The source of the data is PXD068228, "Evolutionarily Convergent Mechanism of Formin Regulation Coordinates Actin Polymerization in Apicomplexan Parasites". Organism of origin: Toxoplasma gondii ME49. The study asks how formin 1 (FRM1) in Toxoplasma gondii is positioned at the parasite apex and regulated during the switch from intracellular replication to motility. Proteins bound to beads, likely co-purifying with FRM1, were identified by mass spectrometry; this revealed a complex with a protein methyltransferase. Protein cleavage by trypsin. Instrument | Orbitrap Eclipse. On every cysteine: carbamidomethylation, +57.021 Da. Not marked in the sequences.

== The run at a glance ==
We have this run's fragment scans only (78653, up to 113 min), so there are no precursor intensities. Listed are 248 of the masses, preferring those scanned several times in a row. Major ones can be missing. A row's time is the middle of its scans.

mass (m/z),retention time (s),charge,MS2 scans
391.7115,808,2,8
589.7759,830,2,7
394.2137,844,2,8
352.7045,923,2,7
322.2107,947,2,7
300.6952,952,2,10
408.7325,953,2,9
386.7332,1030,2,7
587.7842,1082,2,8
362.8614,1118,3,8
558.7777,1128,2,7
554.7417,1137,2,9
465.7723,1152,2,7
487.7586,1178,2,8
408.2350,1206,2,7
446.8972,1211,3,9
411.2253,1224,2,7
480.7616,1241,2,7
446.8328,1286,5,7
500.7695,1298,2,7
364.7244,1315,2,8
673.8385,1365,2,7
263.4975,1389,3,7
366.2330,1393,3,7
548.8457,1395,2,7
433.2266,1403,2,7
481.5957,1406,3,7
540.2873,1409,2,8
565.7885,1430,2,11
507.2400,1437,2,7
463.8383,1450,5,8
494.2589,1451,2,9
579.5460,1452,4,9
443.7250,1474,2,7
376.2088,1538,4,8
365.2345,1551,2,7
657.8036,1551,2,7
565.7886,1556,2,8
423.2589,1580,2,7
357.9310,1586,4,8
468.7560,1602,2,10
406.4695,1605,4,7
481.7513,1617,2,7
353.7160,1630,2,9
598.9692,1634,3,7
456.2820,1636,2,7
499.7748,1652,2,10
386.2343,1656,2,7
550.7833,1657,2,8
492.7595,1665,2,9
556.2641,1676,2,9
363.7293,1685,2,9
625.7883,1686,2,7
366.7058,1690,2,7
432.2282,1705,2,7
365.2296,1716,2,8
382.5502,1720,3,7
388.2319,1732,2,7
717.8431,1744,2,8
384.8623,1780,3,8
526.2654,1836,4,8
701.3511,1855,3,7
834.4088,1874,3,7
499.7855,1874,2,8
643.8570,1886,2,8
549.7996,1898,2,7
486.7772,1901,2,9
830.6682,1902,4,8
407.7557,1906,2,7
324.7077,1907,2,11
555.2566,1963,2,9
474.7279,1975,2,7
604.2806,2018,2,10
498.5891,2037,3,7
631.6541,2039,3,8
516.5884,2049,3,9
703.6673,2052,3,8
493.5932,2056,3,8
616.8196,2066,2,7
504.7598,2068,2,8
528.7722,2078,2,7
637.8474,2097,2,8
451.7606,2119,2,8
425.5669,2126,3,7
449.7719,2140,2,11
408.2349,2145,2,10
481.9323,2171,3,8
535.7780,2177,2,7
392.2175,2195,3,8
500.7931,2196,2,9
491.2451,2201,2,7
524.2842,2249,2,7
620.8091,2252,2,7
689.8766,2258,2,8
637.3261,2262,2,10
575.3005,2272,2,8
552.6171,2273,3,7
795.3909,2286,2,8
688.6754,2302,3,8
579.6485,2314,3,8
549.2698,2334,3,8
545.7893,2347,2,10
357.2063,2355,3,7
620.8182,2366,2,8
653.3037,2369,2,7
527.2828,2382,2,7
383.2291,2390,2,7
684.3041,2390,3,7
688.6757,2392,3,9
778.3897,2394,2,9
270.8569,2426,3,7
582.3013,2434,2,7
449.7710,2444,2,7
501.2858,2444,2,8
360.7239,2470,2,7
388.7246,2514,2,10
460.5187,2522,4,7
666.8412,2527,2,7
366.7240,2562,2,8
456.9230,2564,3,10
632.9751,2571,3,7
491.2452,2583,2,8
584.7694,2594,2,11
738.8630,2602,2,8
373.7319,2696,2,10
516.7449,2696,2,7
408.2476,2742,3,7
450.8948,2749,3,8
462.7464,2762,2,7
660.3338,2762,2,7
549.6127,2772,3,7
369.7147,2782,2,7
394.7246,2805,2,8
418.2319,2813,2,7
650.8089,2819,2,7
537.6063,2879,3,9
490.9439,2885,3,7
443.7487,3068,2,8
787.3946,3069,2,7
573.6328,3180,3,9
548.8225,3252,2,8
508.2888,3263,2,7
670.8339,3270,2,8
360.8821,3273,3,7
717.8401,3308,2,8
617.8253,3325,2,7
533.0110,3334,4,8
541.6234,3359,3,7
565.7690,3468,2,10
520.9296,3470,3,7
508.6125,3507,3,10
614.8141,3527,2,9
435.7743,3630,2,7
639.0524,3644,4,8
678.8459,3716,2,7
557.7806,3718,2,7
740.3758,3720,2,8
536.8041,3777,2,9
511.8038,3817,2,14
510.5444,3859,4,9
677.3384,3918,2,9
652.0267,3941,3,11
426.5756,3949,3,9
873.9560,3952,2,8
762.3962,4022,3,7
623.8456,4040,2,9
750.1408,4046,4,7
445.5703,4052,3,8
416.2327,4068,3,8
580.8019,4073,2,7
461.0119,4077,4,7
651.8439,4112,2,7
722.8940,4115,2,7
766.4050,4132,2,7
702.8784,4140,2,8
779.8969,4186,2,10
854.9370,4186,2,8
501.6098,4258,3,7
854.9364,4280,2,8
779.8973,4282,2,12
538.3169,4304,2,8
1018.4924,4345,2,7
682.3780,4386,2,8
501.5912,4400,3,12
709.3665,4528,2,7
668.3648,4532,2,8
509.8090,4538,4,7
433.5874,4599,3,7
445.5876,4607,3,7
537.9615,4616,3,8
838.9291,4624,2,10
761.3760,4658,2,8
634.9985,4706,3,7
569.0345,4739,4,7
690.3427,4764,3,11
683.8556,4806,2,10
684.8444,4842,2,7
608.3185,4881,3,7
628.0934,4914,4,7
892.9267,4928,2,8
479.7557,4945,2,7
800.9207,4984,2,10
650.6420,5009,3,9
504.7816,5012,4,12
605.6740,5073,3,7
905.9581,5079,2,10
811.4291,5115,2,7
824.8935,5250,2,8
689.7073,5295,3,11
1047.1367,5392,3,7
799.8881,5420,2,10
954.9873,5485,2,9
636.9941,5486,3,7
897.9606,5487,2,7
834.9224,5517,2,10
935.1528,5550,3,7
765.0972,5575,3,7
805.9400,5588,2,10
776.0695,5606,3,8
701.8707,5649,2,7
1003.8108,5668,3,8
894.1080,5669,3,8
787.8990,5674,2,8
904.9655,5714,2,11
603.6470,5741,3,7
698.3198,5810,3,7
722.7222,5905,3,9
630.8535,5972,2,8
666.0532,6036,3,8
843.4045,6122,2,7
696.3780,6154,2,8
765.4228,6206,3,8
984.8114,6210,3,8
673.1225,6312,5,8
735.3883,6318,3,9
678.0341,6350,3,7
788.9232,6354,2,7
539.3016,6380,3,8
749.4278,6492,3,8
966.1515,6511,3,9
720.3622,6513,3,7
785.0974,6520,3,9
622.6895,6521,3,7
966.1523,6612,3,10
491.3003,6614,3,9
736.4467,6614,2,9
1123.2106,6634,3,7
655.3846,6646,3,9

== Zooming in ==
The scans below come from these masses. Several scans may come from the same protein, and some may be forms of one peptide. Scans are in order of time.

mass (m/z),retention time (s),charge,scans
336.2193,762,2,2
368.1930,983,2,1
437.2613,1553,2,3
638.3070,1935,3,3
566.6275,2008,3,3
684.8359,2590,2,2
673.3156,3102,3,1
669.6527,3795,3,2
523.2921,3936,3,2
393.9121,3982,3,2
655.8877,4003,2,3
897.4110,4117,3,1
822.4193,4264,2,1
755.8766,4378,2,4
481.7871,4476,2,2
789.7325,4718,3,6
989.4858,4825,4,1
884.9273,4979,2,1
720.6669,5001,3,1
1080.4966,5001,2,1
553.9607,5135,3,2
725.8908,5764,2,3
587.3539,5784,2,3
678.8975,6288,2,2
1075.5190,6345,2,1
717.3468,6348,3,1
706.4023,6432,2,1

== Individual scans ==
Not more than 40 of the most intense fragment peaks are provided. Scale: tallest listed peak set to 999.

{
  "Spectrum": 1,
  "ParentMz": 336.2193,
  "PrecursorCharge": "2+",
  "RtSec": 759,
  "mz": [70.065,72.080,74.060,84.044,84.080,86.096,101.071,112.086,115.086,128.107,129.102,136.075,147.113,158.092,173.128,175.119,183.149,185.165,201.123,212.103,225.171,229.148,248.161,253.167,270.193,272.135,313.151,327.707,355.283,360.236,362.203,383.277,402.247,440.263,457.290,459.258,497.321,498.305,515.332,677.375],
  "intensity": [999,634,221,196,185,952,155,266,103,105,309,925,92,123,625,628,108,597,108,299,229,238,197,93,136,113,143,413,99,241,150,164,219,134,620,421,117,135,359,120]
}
Assignments: no ion series assigned
Peptide matches: no confident match

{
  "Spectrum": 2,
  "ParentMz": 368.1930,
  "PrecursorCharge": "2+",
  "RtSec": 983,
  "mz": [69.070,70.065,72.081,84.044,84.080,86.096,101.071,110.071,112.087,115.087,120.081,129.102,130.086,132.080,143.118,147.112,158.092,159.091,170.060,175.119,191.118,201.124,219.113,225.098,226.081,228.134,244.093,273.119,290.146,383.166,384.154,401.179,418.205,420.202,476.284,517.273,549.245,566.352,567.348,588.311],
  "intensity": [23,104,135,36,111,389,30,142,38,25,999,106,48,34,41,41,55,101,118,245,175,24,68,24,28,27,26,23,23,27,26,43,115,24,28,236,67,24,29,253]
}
Assignments: 175.119 -> y1 | 517.273 -> y5 | 588.311 -> y6 | 219.113 -> b2 | 158.092 -> y1-NH3 | 191.118 -> a2 | 86.096 -> Imm-L/I | 112.087 -> Imm-R-NH3 | 120.081 -> Imm-F
Peptide matches: {"FALDGGR": "tentative", "FAAEAAR": "doubtful", "FADGVAR": "doubtful"}

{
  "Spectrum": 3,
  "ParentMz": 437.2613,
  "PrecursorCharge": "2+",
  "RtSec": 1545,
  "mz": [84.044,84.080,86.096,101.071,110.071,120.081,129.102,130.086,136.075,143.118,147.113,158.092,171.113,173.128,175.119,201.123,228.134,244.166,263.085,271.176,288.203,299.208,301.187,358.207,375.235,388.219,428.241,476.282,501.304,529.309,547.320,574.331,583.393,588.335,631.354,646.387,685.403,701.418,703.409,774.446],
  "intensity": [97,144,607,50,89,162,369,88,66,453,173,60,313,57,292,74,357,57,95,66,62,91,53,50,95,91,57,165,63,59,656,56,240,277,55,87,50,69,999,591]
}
Assignments: 175.119 -> y1 | 288.203 -> y2 | 375.235 -> y3 | 476.282 -> y4 | 547.320 -> y5 | 646.387 -> y6 | 703.409 -> y7 | 774.446 -> y8 | 171.113 -> b2 | 228.134 -> b3 | 158.092 -> y1-NH3 | 271.176 -> y2-NH3 | 358.207 -> y3-NH3 | 529.309 -> y5-H2O | 685.403 -> y7-H2O | 143.118 -> a2 | 173.128 -> int. SL-CO | 201.123 -> int. SL | 86.096 -> Imm-L/I
Peptide matches: {"VAGVATSLR": "confident"}
Source protein: Transmembrane protein (TGME49_222400, S8GJP5)

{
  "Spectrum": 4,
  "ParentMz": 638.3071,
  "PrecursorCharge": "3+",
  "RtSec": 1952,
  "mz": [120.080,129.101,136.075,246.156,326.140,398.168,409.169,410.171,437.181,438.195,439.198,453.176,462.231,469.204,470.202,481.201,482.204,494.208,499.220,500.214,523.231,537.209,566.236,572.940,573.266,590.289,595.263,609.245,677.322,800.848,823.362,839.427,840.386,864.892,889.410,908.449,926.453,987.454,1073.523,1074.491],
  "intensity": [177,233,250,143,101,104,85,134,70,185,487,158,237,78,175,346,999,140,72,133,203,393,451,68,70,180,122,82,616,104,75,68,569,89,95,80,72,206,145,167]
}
Assignments: 246.156 -> y2 | 462.231 -> y4 | 590.289 -> y5 | 677.322 -> y6 | 840.386 -> y7 | 987.454 -> y8 | 1074.491 -> y9 | 800.848 -> y14²⁺ | 864.892 -> y15²⁺ | 839.427 -> b8 | 926.453 -> b9 | 1073.523 -> b10 | 573.266 -> y5-NH3 | 823.362 -> y7-NH3 | 908.449 -> b9-H2O | 398.168 -> int. PGEN | 120.080 -> Imm-F | 136.075 -> Imm-Y
Peptide matches: {"LAKPGENESFYSQSEAR": "confident"}
Source protein: Transmembrane protein (TGME49_222400, S8GJP5)

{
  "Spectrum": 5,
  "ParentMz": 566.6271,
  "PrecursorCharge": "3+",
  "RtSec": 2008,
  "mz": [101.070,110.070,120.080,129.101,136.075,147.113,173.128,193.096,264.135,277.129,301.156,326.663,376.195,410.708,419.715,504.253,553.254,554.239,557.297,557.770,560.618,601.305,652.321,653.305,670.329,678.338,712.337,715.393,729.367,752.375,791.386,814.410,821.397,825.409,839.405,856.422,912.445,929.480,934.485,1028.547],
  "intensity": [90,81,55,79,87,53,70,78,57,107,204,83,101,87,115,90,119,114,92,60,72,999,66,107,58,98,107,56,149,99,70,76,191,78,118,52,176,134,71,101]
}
Assignments: 376.195 -> y3 | 504.253 -> y4 | 601.305 -> y5 | 301.156 -> y5²⁺ | 729.367 -> y6 | 929.480 -> y8 | 1028.547 -> y9 | 670.329 -> b6 | 712.337 -> y6-NH3 | 912.445 -> y8-NH3 | 553.254 -> b5-H2O | 554.239 -> b5-NH3 | 277.129 -> b5-H2O²⁺ | 652.321 -> b6-H2O | 653.305 -> b6-NH3 | 326.663 -> b6-H2O²⁺ | 752.375 -> b7-NH3 | 839.405 -> b8-NH3 | 419.715 -> b8-H2O²⁺ | 101.070 -> a1 | 264.135 -> a2 | 110.070 -> Imm-H | 136.075 -> Imm-Y
Peptide matches: {"QYAAHVVSLQPQNSR": "confident"}
Source protein: ER membrane protein complex subunit 2 (TGME49_267840, S8F224)

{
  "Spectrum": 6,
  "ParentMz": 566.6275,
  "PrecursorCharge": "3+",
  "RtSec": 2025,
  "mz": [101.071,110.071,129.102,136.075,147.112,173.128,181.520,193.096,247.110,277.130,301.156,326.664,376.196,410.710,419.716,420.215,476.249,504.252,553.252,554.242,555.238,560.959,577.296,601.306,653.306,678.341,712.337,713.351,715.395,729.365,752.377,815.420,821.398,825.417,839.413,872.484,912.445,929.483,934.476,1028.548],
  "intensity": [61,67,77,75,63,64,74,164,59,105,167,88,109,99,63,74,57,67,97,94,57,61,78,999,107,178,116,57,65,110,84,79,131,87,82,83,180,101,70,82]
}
The same precursor as scan 5 and at about the same time. Recurring here: scan 5's y3, y4, y5, y5²⁺, y6, y8 and y9.
Assignments: 376.196 -> y3 | 504.252 -> y4 | 601.306 -> y5 | 301.156 -> y5²⁺ | 729.365 -> y6 | 929.483 -> y8 | 1028.548 -> y9 | 712.337 -> y6-NH3 | 825.417 -> y7-NH3 | 553.252 -> b5-H2O | 277.130 -> b5-H2O²⁺ | 653.306 -> b6-NH3 | 326.664 -> b6-H2O²⁺ | 752.377 -> b7-NH3 | 839.413 -> b8-NH3 | 419.716 -> b8-H2O²⁺ | 101.071 -> a1 | 560.959 -> precursor-NH3³⁺ | 110.071 -> Imm-H | 136.075 -> Imm-Y
Peptide matches: {"QYAAHVVSLQPQNSR": "fairly confident"}
Source protein: ER membrane protein complex subunit 2 (TGME49_267840, S8F224)

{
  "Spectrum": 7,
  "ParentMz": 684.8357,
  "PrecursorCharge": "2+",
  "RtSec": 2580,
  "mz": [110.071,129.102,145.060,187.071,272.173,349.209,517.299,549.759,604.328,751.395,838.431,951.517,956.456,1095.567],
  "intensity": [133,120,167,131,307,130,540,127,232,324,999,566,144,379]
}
Assignments: 349.209 -> y3 | 517.299 -> y5 | 604.328 -> y6 | 751.395 -> y7 | 838.431 -> y8 | 951.517 -> y9 | 1095.567 -> y11 | 145.060 -> b2 | 129.102 -> y1-H2O | 187.071 -> int. GE
Peptide matches: {"SGEGSLSFSPATTK": "confident"}
Source protein: Transmembrane protein (TGME49_222400, S8GJP5)

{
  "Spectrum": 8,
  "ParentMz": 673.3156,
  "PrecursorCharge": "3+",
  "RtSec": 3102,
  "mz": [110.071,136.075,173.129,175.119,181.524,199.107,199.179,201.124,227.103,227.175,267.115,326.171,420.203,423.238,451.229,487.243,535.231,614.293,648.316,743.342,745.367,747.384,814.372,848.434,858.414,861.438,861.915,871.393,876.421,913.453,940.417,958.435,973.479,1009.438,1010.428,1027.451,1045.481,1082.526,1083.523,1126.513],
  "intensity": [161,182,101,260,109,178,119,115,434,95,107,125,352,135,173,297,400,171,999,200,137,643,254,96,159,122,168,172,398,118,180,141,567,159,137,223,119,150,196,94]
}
Assignments: 175.119 -> y1 | 420.203 -> y3 | 535.231 -> y4 | 648.316 -> y5 | 747.384 -> y6 | 876.421 -> y7 | 973.479 -> y8 | 487.243 -> y8²⁺ | 451.229 -> b4 | 614.293 -> b5 | 743.342 -> b6 | 814.372 -> b7 | 871.393 -> b8 | 958.435 -> b9 | 858.414 -> y7-H2O | 940.417 -> b9-H2O | 1027.451 -> b10-H2O | 423.238 -> a4 | 199.107 -> int. PE-CO | 227.103 -> int. PE | 326.171 -> int. PEV | 110.071 -> Imm-H | 136.075 -> Imm-Y
Peptide matches: {"IEAHYEAGSSPEVIDNMR": "confident"}
Source protein: Transmembrane protein (TGME49_222400, S8GJP5)

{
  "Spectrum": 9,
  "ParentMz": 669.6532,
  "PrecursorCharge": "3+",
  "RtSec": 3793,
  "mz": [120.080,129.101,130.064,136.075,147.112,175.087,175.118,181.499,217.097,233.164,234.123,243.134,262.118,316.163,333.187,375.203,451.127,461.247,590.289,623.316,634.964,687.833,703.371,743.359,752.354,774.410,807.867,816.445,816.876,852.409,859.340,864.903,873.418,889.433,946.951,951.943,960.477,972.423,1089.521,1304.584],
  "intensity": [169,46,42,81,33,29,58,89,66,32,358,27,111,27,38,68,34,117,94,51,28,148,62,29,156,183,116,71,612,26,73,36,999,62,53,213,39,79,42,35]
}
Assignments: 175.118 -> y1 | 333.187 -> y3 | 461.247 -> y4 | 590.289 -> y5 | 703.371 -> y6 | 774.410 -> y7 | 889.433 -> y8 | 960.477 -> y9 | 1089.521 -> y10 | 623.316 -> y11²⁺ | 687.833 -> y12²⁺ | 752.354 -> y13²⁺ | 816.876 -> y14²⁺ | 873.418 -> y15²⁺ | 946.951 -> y16²⁺ | 262.118 -> b2 | 375.203 -> b3 | 1304.584 -> b11 | 316.163 -> y3-NH3 | 807.867 -> y14-H2O²⁺ | 864.903 -> y15-NH3²⁺ | 234.123 -> a2 | 243.134 -> int. LE | 120.080 -> Imm-F
Peptide matches: {"NFLEEEREADALEQGTR": "confident"}
Source protein: Transmembrane protein (TGME49_222400, S8GJP5)

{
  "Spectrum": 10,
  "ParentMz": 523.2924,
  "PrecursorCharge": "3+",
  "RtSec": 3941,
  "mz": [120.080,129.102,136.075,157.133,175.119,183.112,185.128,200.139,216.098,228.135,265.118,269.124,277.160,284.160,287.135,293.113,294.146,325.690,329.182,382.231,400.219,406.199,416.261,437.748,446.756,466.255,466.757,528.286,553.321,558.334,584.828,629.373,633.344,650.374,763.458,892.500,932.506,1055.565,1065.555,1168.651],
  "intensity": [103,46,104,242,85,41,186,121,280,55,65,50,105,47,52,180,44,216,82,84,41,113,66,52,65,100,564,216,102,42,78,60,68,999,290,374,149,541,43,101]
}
Assignments: 175.119 -> y1 | 416.261 -> y3 | 553.321 -> y4 | 277.160 -> y4²⁺ | 650.374 -> y5 | 325.690 -> y5²⁺ | 763.458 -> y6 | 382.231 -> y6²⁺ | 892.500 -> y7 | 446.756 -> y7²⁺ | 1055.565 -> y8 | 528.286 -> y8²⁺ | 1168.651 -> y9 | 584.828 -> y9²⁺ | 185.128 -> b2 | 400.219 -> b4 | 633.344 -> y5-NH3 | 437.748 -> y7-H2O²⁺ | 157.133 -> a2 | 200.139 -> int. NI-CO | 216.098 -> int. TN | 228.135 -> int. NI | 265.118 -> int. YE-CO | 269.124 -> int. ATN-H2O | 287.135 -> int. ATN | 293.113 -> int. YE | 329.182 -> int. TNI | 406.199 -> int. IYE | 136.075 -> Imm-Y
Peptide matches: {"LATNIYELPHQLR": "confident"}
Source protein: Transmembrane protein (TGME49_222400, S8GJP5)

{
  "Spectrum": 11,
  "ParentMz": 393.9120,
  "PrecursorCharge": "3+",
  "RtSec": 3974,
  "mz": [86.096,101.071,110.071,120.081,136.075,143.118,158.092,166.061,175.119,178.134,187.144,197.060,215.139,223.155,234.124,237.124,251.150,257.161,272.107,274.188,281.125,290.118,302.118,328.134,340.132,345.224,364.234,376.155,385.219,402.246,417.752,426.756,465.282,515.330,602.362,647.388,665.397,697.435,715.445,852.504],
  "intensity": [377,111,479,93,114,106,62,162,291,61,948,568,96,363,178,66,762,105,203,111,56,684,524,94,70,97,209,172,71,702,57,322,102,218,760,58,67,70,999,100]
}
Assignments: 175.119 -> y1 | 274.188 -> y2 | 345.224 -> y3 | 402.246 -> y4 | 515.330 -> y5 | 602.362 -> y6 | 715.445 -> y7 | 852.504 -> y8 | 426.756 -> y8²⁺ | 215.139 -> b2 | 465.282 -> b4 | 665.397 -> b6 | 158.092 -> y1-NH3 | 257.161 -> y2-NH3 | 385.219 -> y4-NH3 | 697.435 -> y7-H2O | 417.752 -> y8-H2O²⁺ | 647.388 -> b6-H2O | 187.144 -> a2 | 223.155 -> int. LH-CO | 251.150 -> int. LH | 364.234 -> int. LLH | 86.096 -> Imm-L/I | 110.071 -> Imm-H
Peptide matches: {"TLLHLSLGAVR": "confident"}
Source protein: ER membrane protein complex subunit 2 (TGME49_267840, S8F224)

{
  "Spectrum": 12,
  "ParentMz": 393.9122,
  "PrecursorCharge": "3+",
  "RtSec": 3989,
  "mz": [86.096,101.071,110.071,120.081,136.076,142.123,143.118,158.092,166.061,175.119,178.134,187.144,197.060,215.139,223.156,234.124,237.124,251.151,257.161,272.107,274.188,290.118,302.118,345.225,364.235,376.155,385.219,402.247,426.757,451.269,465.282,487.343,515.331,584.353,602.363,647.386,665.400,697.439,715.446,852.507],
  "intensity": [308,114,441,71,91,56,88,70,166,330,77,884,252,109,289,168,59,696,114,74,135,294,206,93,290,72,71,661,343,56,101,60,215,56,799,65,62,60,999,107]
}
The same precursor as scan 11 and at about the same time. Recurring here: that scan's y2, y3, y4, y5, y6, y7, y8 and y8²⁺.
Assignments: 175.119 -> y1 | 274.188 -> y2 | 345.225 -> y3 | 402.247 -> y4 | 515.331 -> y5 | 602.363 -> y6 | 715.446 -> y7 | 852.507 -> y8 | 426.757 -> y8²⁺ | 215.139 -> b2 | 465.282 -> b4 | 665.400 -> b6 | 158.092 -> y1-NH3 | 257.161 -> y2-NH3 | 385.219 -> y4-NH3 | 584.353 -> y6-H2O | 697.439 -> y7-H2O | 647.386 -> b6-H2O | 187.144 -> a2 | 223.156 -> int. LH-CO | 251.151 -> int. LH | 364.235 -> int. LLH | 451.269 -> int. LHLS | 86.096 -> Imm-L/I | 110.071 -> Imm-H
Peptide matches: {"TLLHLSLGAVR": "confident"}
Source protein: ER membrane protein complex subunit 2 (TGME49_267840, S8F224)

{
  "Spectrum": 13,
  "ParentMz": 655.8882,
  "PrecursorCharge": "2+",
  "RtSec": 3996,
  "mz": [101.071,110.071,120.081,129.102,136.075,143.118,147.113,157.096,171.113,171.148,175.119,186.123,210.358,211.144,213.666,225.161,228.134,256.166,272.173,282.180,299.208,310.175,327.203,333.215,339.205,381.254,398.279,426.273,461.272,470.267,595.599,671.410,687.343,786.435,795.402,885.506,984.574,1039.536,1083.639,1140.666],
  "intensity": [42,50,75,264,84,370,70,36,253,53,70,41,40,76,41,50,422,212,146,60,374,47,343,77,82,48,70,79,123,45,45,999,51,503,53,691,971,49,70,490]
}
Assignments: 147.113 -> y1 | 333.215 -> y3 | 461.272 -> y4 | 671.410 -> y6 | 786.435 -> y7 | 885.506 -> y8 | 984.574 -> y9 | 1083.639 -> y10 | 1140.666 -> y11 | 171.113 -> b2 | 228.134 -> b3 | 327.203 -> b4 | 426.273 -> b5 | 129.102 -> y1-H2O | 143.118 -> a2 | 299.208 -> a4 | 398.279 -> a5 | 157.096 -> int. VG | 211.144 -> int. PI | 256.166 -> int. VGV | 339.205 -> int. PIQ | 101.071 -> Imm-Q
Peptide matches: {"AVGVVVDPIQSVK": "confident"}
Source protein: Proteasome regulatory subunit (TGME49_269840, A0A125YUB3)

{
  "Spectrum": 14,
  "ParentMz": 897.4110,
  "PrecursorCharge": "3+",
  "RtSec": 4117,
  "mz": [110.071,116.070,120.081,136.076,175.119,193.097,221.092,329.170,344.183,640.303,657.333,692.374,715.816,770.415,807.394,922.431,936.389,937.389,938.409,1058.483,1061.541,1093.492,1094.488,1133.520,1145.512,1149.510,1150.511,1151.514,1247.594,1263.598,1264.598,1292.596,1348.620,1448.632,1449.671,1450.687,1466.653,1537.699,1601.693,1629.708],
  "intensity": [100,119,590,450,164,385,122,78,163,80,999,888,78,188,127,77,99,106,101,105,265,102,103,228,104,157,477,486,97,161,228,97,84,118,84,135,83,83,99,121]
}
Assignments: 175.119 -> y1 | 657.333 -> y7 | 329.170 -> y7²⁺ | 770.415 -> y8 | 1061.541 -> y10 | 1058.483 -> b10 | 1145.512 -> b11 | 1292.596 -> b12 | 1466.653 -> b14 | 1629.708 -> b15 | 640.303 -> y7-NH3 | 1448.632 -> b14-H2O | 120.081 -> Imm-F | 136.076 -> Imm-Y
Peptide matches: {"TAGVDEEREASFSSYYQIPAGEGAR": "fairly confident"}
Source protein: Transmembrane protein (TGME49_222400, S8GJP5)

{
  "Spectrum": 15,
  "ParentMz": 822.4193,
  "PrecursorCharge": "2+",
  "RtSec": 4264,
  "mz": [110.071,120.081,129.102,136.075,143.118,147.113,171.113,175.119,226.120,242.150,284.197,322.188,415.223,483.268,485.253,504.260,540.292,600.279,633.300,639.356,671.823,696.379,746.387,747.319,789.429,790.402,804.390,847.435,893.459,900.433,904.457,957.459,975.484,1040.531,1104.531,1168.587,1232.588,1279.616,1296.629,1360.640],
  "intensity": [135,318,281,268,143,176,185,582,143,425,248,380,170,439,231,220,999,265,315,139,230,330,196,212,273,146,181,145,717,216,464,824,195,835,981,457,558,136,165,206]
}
Assignments: 175.119 -> y1 | 483.268 -> y4 | 540.292 -> y5 | 639.356 -> y6 | 696.379 -> y7 | 900.433 -> y9 | 957.459 -> y10 | 1232.588 -> y12 | 1360.640 -> y13 | 171.113 -> b2 | 284.197 -> b3 | 893.459 -> y10-CH4SO | 1040.531 -> y11-CH4SO | 1168.587 -> y12-CH4SO | 143.118 -> a2 | 242.150 -> int. LQ | 120.081 -> Imm-F
Peptide matches: {"GLLQQFGGM[+15.9949]GVGPPNR": "confident"}
Source protein: Proteasome regulatory subunit (TGME49_269840, A0A125YUB3)

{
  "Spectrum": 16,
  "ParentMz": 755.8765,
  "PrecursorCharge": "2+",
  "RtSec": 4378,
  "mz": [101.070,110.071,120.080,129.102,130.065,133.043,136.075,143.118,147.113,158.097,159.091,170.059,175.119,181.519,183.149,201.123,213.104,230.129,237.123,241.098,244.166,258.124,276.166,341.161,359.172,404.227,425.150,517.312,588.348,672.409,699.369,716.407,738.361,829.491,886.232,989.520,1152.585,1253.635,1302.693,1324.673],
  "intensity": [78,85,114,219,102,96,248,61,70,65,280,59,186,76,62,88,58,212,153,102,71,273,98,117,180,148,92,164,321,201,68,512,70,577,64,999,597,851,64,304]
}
Assignments: 175.119 -> y1 | 276.166 -> y2 | 404.227 -> y3 | 517.312 -> y4 | 588.348 -> y5 | 716.407 -> y6 | 829.491 -> y7 | 989.520 -> y8 | 1152.585 -> y9 | 1253.635 -> y10 | 1324.673 -> y11 | 258.124 -> b2 | 359.172 -> b3 | 341.161 -> b3-H2O | 230.129 -> a2 | 425.150 -> int. TYC | 101.070 -> Imm-Q | 133.043 -> Imm-C(cam) | 136.075 -> Imm-Y | 159.091 -> Imm-W
Peptide matches: {"WATYCLQALQTR": "confident"}
Source protein: ER membrane protein complex subunit 2 (TGME49_267840, S8F224)

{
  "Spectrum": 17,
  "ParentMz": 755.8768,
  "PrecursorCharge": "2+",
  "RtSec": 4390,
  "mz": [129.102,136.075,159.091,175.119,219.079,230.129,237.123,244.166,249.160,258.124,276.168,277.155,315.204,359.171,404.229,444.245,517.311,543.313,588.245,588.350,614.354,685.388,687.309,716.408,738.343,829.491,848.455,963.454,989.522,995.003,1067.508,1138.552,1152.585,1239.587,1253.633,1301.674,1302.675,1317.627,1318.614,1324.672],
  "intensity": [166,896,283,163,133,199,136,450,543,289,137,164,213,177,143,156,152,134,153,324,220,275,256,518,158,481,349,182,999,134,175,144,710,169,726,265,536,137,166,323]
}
The same precursor as scan 16 and at about the same time. Shared peaks include scan 16's y4, y5, y6, y7, y8, y9, y10 and y11.
Assignments: 175.119 -> y1 | 276.168 -> y2 | 404.229 -> y3 | 517.311 -> y4 | 588.350 -> y5 | 716.408 -> y6 | 829.491 -> y7 | 989.522 -> y8 | 1152.585 -> y9 | 1253.633 -> y10 | 1324.672 -> y11 | 258.124 -> b2 | 359.171 -> b3 | 230.129 -> a2 | 136.075 -> Imm-Y | 159.091 -> Imm-W
Peptide matches: {"WATYCLQALQTR": "confident"}
Source protein: ER membrane protein complex subunit 2 (TGME49_267840, S8F224)

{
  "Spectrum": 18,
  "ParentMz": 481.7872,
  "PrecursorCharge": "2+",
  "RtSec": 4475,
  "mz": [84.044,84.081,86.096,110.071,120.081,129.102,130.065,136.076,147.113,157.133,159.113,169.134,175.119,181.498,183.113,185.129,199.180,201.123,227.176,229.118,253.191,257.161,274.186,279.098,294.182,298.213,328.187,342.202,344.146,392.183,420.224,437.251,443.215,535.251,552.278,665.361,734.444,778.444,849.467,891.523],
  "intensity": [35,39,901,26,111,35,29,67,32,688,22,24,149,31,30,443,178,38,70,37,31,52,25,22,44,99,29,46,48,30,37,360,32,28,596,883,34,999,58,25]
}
Assignments: 175.119 -> y1 | 274.186 -> y2 | 437.251 -> y3 | 552.278 -> y4 | 665.361 -> y5 | 778.444 -> y6 | 891.523 -> y7 | 185.129 -> b2 | 298.213 -> b3 | 257.161 -> y2-NH3 | 420.224 -> y3-NH3 | 535.251 -> y4-NH3 | 157.133 -> a2 | 199.180 -> int. LL-CO | 201.123 -> int. LD-CO | 227.176 -> int. LL | 229.118 -> int. LD | 279.098 -> int. DY | 342.202 -> int. LLD | 392.183 -> int. LDY | 86.096 -> Imm-L/I | 136.076 -> Imm-Y
Peptide matches: {"ALLLDYVR": "confident"}
Source protein: Transmembrane protein (TGME49_222400, S8GJP5)

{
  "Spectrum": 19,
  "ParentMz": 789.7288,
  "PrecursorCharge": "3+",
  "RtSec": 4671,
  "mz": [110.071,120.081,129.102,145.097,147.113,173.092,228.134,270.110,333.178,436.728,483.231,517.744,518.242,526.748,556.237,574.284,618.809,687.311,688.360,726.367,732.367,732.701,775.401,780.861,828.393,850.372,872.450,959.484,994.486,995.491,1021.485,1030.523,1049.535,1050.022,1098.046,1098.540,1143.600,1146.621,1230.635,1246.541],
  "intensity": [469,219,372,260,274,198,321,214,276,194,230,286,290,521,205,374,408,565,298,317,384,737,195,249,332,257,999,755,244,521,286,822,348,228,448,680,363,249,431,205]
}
Assignments: 688.360 -> y6 | 775.401 -> y7 | 872.450 -> y8 | 436.728 -> y8²⁺ | 959.484 -> y9 | 1030.523 -> y10 | 1143.600 -> y11 | 1230.635 -> y12 | 1098.046 -> y21²⁺ | 732.367 -> y21³⁺ | 173.092 -> b2 | 574.284 -> y5-NH3 | 145.097 -> a2 | 270.110 -> int. PGD | 110.071 -> Imm-H | 732.701 -> y21³⁺ 13C | 1098.540 -> y21²⁺ 13C
Peptide matches: {"ATPGDCATLLHSLASPSPLSSER": "fairly confident"}
Source protein: Uncharacterized protein (TGME49_310300, S8G3J1)

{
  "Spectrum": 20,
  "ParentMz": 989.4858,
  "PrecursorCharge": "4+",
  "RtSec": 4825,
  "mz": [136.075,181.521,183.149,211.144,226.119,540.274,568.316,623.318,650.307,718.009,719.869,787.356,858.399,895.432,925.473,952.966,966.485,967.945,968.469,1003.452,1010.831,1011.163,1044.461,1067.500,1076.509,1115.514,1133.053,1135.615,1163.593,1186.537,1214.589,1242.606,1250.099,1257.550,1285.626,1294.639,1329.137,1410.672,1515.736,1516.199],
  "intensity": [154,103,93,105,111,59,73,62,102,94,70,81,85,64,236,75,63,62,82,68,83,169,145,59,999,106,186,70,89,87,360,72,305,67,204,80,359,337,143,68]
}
Assignments: 650.307 -> y6 | 787.356 -> y7 | 858.399 -> y8 | 1044.461 -> y10 | 1115.514 -> y11 | 1186.537 -> y12 | 1076.509 -> y21²⁺ | 718.009 -> y21³⁺ | 1133.053 -> y22²⁺ | 1214.589 -> y23²⁺ | 1250.099 -> y24²⁺ | 1285.626 -> y25²⁺ | 1329.137 -> y26²⁺ | 1410.672 -> y27²⁺ | 1515.736 -> y29²⁺ | 1010.831 -> y29³⁺ | 540.274 -> b6 | 925.473 -> b10 | 1135.615 -> b12 | 1067.500 -> y21-H2O²⁺ | 623.318 -> b7-H2O | 183.149 -> int. PL-CO | 211.144 -> int. PL | 226.119 -> int. PQ | 136.075 -> Imm-Y | 1011.163 -> y29³⁺ 13C
Peptide matches: {"VSAGPQTLGNPLYSAAYLPGCRPEVVAAAGEAHSSEEAK": "fairly confident"}
Source protein: Transmembrane protein (TGME49_222400, S8GJP5)

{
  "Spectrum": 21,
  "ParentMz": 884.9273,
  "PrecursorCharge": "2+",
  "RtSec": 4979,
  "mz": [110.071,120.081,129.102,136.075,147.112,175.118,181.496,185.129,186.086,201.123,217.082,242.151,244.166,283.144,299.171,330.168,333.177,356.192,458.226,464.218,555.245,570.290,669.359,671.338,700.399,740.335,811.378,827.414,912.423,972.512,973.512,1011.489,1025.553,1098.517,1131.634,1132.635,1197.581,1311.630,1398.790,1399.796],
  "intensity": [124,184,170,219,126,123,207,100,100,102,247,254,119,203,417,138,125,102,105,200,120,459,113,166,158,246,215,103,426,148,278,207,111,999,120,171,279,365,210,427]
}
Assignments: 147.112 -> y1 | 333.177 -> y3 | 464.218 -> y4 | 740.335 -> y6 | 811.378 -> y7 | 912.423 -> y8 | 1011.489 -> y9 | 1098.517 -> y10 | 1197.581 -> y11 | 1311.630 -> y12 | 217.082 -> b2 | 330.168 -> b3 | 458.226 -> b4 | 671.338 -> b6 | 129.102 -> y1-H2O | 555.245 -> b5-NH3 | 201.123 -> int. VT | 242.151 -> int. LQ | 356.192 -> int. LQN | 120.081 -> Imm-F
Peptide matches: {"TDLQNVSVTAFEMADK": "confident"}
Source protein: Transmembrane protein (TGME49_222400, S8GJP5)

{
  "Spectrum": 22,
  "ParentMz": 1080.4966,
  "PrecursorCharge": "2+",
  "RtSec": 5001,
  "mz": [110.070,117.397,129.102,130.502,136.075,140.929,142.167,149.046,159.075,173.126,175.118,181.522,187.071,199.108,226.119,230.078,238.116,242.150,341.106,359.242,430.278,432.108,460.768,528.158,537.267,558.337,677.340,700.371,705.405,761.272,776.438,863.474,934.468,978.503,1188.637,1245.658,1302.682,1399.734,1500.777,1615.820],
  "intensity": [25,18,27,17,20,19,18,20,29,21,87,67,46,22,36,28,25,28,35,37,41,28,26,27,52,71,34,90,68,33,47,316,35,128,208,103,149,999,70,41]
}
Assignments: 175.118 -> y1 | 359.242 -> y3 | 430.278 -> y4 | 558.337 -> y6 | 705.405 -> y7 | 776.438 -> y8 | 863.474 -> y9 | 978.503 -> y10 | 1188.637 -> y12 | 1245.658 -> y13 | 1302.682 -> y14 | 1399.734 -> y15 | 700.371 -> y15²⁺ | 1500.777 -> y16 | 1615.820 -> y17 | 187.071 -> b2 | 528.158 -> b5-NH3 | 159.075 -> a2 | 199.108 -> int. TP | 230.078 -> int. ND | 537.267 -> int. PGGPLD
Peptide matches: {"GEENDDTPGGPLDSAFGAAALR": "confident"}
Source protein: ER membrane protein complex subunit 2 (TGME49_267840, S8F224)

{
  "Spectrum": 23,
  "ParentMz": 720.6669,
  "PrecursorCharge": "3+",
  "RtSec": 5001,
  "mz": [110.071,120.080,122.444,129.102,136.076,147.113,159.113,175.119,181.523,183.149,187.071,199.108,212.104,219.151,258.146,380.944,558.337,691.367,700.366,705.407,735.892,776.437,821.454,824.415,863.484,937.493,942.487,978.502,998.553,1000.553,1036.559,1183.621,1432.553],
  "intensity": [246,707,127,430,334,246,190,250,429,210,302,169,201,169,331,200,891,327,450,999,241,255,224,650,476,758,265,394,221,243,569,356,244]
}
Same neutral mass as scan 22, at another charge and at about the same time. Shared peaks include that scan's b2, y1, y6, y7, y8, y9, y10 and y15²⁺.
Assignments: 175.119 -> y1 | 558.337 -> y6 | 705.407 -> y7 | 776.437 -> y8 | 863.484 -> y9 | 978.502 -> y10 | 700.366 -> y15²⁺ | 187.071 -> b2 | 691.367 -> y15-H2O²⁺ | 199.108 -> int. TP | 212.104 -> int. PGG | 120.080 -> Imm-F
Peptide matches: {"GEENDDTPGGPLDSAFGAAALR": "fairly confident"}
Source protein: ER membrane protein complex subunit 2 (TGME49_267840, S8F224)

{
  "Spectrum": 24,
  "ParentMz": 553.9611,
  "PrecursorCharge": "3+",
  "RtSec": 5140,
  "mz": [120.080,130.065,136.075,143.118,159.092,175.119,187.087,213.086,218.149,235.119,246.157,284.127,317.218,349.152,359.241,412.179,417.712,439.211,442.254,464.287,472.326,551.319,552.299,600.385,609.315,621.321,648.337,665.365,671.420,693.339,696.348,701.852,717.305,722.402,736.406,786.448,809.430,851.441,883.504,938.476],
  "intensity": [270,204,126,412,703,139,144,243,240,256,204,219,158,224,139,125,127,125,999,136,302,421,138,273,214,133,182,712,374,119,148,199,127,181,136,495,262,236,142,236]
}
Assignments: 218.149 -> y2 | 317.218 -> y3 | 464.287 -> y4 | 551.319 -> y5 | 665.365 -> y6 | 851.441 -> y7 | 938.476 -> y8 | 609.315 -> b6 | 722.402 -> b7 | 809.430 -> b8 | 648.337 -> y6-NH3 | 417.712 -> y7-NH3²⁺ | 143.118 -> a2 | 235.119 -> int. PH | 349.152 -> int. NSF | 439.211 -> int. PHGF | 120.080 -> Imm-F | 159.092 -> Imm-W
Peptide matches: {"GIPHGFLSWNSFVAK": "confident"}
Source protein: Transmembrane protein (TGME49_222400, S8GJP5)

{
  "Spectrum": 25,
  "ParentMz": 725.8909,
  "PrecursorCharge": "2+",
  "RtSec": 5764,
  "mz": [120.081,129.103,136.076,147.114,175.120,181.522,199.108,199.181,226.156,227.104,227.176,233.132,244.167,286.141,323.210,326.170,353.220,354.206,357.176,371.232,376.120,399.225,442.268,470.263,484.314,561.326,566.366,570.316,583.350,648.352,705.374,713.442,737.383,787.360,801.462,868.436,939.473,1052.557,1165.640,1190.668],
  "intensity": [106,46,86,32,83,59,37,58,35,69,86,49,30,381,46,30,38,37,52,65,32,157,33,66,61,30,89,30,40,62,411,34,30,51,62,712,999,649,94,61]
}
Assignments: 175.120 -> y1 | 561.326 -> y4 | 648.352 -> y5 | 705.374 -> y6 | 868.436 -> y7 | 939.473 -> y8 | 1052.557 -> y9 | 1165.640 -> y10 | 286.141 -> b3 | 399.225 -> b4 | 583.350 -> b6 | 371.232 -> a4 | 199.181 -> int. LL-CO | 227.176 -> int. LL | 136.076 -> Imm-Y
Peptide matches: {"GDLLLAYGSCLLR": "confident"}
Source protein: ER membrane protein complex subunit 2 (TGME49_267840, S8F224)

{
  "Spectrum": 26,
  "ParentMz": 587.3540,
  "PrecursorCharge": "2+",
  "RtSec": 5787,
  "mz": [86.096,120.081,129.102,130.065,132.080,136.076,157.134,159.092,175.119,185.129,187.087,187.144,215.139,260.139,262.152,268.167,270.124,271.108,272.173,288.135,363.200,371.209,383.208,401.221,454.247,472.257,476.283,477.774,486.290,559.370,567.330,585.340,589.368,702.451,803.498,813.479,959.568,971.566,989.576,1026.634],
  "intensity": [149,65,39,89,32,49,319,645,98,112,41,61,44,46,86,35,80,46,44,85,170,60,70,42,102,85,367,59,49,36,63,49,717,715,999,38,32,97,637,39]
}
Assignments: 175.119 -> y1 | 262.152 -> y2 | 363.200 -> y3 | 476.283 -> y4 | 589.368 -> y5 | 702.451 -> y6 | 803.498 -> y7 | 989.576 -> y8 | 185.129 -> b2 | 371.209 -> b3 | 472.257 -> b4 | 585.340 -> b5 | 971.566 -> y8-H2O | 486.290 -> y8-H2O²⁺ | 454.247 -> b4-H2O | 567.330 -> b5-H2O | 157.134 -> a2 | 187.144 -> int. TL-CO | 215.139 -> int. TL | 260.139 -> int. WT-CO | 270.124 -> int. WT-H2O | 288.135 -> int. WT | 383.208 -> int. LWT-H2O | 401.221 -> int. LWT | 86.096 -> Imm-L/I | 159.092 -> Imm-W
Peptide matches: {"ALWTLILTSR": "confident"}
Source protein: ER membrane protein complex subunit 2 (TGME49_267840, S8F224)

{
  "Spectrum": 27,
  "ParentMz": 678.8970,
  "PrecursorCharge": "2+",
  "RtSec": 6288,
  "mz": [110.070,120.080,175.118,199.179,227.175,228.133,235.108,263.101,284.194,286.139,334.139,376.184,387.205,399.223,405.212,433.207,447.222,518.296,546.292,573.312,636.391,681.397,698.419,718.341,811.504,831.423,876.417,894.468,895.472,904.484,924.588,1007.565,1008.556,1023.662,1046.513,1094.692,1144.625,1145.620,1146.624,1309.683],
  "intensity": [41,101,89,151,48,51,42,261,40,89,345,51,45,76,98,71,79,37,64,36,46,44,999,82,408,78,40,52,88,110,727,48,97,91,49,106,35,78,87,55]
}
Assignments: 175.118 -> y1 | 698.419 -> y6 | 811.504 -> y7 | 924.588 -> y8 | 1023.662 -> y9 | 1094.692 -> y10 | 263.101 -> b2 | 334.139 -> b3 | 433.207 -> b4 | 546.292 -> b5 | 681.397 -> y6-NH3 | 235.108 -> a2 | 405.212 -> a4 | 518.296 -> a5 | 199.179 -> int. LL-CO | 227.175 -> int. LL | 284.194 -> int. AVL | 286.139 -> int. DAV | 399.223 -> int. DAVL | 120.080 -> Imm-F
Peptide matches: {"FDAVLLPALLER": "confident"}
Source protein: Uncharacterized protein (TGME49_310300, S8G3J1)

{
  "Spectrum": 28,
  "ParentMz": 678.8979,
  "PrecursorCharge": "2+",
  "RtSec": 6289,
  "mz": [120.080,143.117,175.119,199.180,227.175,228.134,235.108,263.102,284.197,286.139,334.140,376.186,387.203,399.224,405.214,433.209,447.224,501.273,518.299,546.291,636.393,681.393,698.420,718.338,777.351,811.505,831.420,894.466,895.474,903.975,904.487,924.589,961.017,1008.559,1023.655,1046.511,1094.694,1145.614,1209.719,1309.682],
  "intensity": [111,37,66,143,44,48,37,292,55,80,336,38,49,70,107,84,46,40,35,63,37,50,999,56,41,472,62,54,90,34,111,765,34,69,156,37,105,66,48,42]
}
The same precursor as scan 27 and at about the same time. Recurring here: that scan's b4, b5, y1, y6, y7, y8, y9 and y10.
Assignments: 175.119 -> y1 | 698.420 -> y6 | 811.505 -> y7 | 924.589 -> y8 | 1023.655 -> y9 | 1094.694 -> y10 | 1209.719 -> y11 | 263.102 -> b2 | 334.140 -> b3 | 433.209 -> b4 | 546.291 -> b5 | 681.393 -> y6-NH3 | 235.108 -> a2 | 405.214 -> a4 | 518.299 -> a5 | 199.180 -> int. LL-CO | 227.175 -> int. LL | 284.197 -> int. AVL | 286.139 -> int. DAV | 399.224 -> int. DAVL | 120.080 -> Imm-F
Peptide matches: {"FDAVLLPALLER": "confident"}
Source protein: Uncharacterized protein (TGME49_310300, S8G3J1)

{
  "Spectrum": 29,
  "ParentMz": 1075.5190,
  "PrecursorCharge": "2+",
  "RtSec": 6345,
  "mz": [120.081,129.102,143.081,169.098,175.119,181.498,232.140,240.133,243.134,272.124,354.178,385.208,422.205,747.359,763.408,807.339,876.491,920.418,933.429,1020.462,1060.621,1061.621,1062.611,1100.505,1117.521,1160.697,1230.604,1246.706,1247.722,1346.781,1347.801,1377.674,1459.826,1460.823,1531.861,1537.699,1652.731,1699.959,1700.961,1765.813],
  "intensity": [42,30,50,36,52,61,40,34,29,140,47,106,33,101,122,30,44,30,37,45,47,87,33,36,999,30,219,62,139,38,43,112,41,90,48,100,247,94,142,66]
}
Assignments: 175.119 -> y1 | 232.140 -> y2 | 747.359 -> y7 | 933.429 -> y8 | 1020.462 -> y9 | 1117.521 -> y10 | 1230.604 -> y11 | 1377.674 -> y12 | 1537.699 -> y13 | 1652.731 -> y14 | 1765.813 -> y15 | 143.081 -> b2 | 272.124 -> b3 | 385.208 -> b4 | 920.418 -> b8 | 243.134 -> int. EL | 120.081 -> Imm-F
Peptide matches: {"AAELIDCFLPSWGACQVGR": "fairly confident"}
Source protein: Transmembrane protein (TGME49_222400, S8GJP5)

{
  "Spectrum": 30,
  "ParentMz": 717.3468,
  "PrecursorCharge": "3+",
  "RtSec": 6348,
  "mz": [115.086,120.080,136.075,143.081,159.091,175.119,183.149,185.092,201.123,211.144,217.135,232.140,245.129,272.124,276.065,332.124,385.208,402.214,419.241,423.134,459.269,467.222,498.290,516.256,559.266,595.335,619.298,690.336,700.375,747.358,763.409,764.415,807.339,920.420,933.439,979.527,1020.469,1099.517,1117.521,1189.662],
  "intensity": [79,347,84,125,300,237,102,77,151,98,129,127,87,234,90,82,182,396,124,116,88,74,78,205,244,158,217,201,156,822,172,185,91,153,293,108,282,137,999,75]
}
Same neutral mass as scan 29, in a different charge state and at about the same time. Recurring here: that scan's b4, b8, y1, y2, y7, y8, y9 and y10.
Assignments: 175.119 -> y1 | 232.140 -> y2 | 459.269 -> y4 | 619.298 -> y5 | 690.336 -> y6 | 747.358 -> y7 | 933.439 -> y8 | 467.222 -> y8²⁺ | 1020.469 -> y9 | 1117.521 -> y10 | 559.266 -> y10²⁺ | 143.081 -> b2 | 272.124 -> b3 | 385.208 -> b4 | 498.290 -> b5 | 920.420 -> b8 | 1099.517 -> y10-H2O | 115.086 -> a2 | 183.149 -> int. LP-CO | 185.092 -> int. PS | 211.144 -> int. LP | 276.065 -> int. DC | 423.134 -> int. DCF | 120.080 -> Imm-F | 159.091 -> Imm-W
Peptide matches: {"AAELIDCFLPSWGACQVGR": "confident"}
Source protein: Transmembrane protein (TGME49_222400, S8GJP5)

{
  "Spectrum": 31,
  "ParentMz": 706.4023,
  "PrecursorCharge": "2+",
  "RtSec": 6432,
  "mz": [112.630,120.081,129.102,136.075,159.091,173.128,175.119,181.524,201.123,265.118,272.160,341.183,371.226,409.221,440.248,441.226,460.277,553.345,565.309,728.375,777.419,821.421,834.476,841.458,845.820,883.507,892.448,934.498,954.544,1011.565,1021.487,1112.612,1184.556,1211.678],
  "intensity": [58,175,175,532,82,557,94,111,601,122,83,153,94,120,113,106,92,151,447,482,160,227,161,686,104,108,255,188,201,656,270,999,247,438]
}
Assignments: 175.119 -> y1 | 409.221 -> y3 | 565.309 -> y5 | 728.375 -> y6 | 841.458 -> y7 | 954.544 -> y8 | 1011.565 -> y9 | 1112.612 -> y10 | 1211.678 -> y11 | 201.123 -> b2 | 440.248 -> b5-H2O | 173.128 -> a2 | 272.160 -> int. TGI | 371.226 -> int. IVTG | 120.081 -> Imm-F | 136.075 -> Imm-Y
Peptide matches: {"SIVTGILYGVFSR": "confident"}
Source protein: Transmembrane protein (TGME49_222400, S8GJP5)

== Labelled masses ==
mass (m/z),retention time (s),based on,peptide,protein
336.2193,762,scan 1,unassigned,-
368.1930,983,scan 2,FALDGGR (only a guess),-
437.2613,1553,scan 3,VAGVATSLR,Transmembrane protein (S8GJP5)
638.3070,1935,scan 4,LAKPGENESFYSQSEAR,Transmembrane protein (S8GJP5)
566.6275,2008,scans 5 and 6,QYAAHVVSLQPQNSR,ER membrane protein complex subunit 2 (S8F224)
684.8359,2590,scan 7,SGEGSLSFSPATTK,Transmembrane protein (S8GJP5)
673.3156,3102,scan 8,IEAHYEAGSSPEVIDNMR,Transmembrane protein (S8GJP5)
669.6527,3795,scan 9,NFLEEEREADALEQGTR,Transmembrane protein (S8GJP5)
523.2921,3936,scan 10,LATNIYELPHQLR,Transmembrane protein (S8GJP5)
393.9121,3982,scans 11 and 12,TLLHLSLGAVR,ER membrane protein complex subunit 2 (S8F224)
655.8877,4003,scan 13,AVGVVVDPIQSVK,Proteasome regulatory subunit (A0A125YUB3)
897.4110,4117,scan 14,TAGVDEEREASFSSYYQIPAGEGAR,Transmembrane protein (S8GJP5)
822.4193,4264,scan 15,GLLQQFGGM[+15.9949]GVGPPNR,Proteasome regulatory subunit (A0A125YUB3)
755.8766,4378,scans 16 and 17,WATYCLQALQTR,ER membrane protein complex subunit 2 (S8F224)
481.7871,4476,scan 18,ALLLDYVR,Transmembrane protein (S8GJP5)
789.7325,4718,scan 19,ATPGDCATLLHSLASPSPLSSER,Uncharacterized protein (S8G3J1)
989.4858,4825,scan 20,VSAGPQTLGNPLYSAAYLPGCRPEVVAAAGEAHSSEEAK,Transmembrane protein (S8GJP5)
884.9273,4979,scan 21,TDLQNVSVTAFEMADK,Transmembrane protein (S8GJP5)
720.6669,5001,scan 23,GEENDDTPGGPLDSAFGAAALR,ER membrane protein complex subunit 2 (S8F224)
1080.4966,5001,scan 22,GEENDDTPGGPLDSAFGAAALR,ER membrane protein complex subunit 2 (S8F224)
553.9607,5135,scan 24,GIPHGFLSWNSFVAK,Transmembrane protein (S8GJP5)
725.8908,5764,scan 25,GDLLLAYGSCLLR,ER membrane protein complex subunit 2 (S8F224)
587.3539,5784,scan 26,ALWTLILTSR,ER membrane protein complex subunit 2 (S8F224)
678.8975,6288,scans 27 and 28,FDAVLLPALLER,Uncharacterized protein (S8G3J1)
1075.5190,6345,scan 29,AAELIDCFLPSWGACQVGR,Transmembrane protein (S8GJP5)
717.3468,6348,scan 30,AAELIDCFLPSWGACQVGR,Transmembrane protein (S8GJP5)
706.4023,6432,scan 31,SIVTGILYGVFSR,Transmembrane protein (S8GJP5)

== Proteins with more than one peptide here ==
- Scans 3, 4, 7, 8, 9, 10, 14, 18, 20, 21, 24, 29, 30 and 31: 13 peptides of Transmembrane protein (TGME49_222400, S8GJP5). These scans cover residues 27-43, 55-122, 176-203, 216-233, 281-288, 382-390, 446-464, 469-485 and 498-536 of its 627 residues.
- Scans 5, 6, 11, 12, 16, 17, 22, 23, 25 and 26: 6 peptides of ER membrane protein complex subunit 2 (TGME49_267840, S8F224). These scans cover residues 34-46, 75-86, 214-238, 281-291 and 304-325 of its 347 residues.
- Scans 13 and 15: 2 peptides of Proteasome regulatory subunit (TGME49_269840, A0A125YUB3). These scans cover residues 10-25 and 145-157 of its 314 residues.
- Scans 19, 27 and 28: 2 peptides of Uncharacterized protein (TGME49_310300, S8G3J1). These scans cover residues 380-391 and 815-837 of its 930 residues.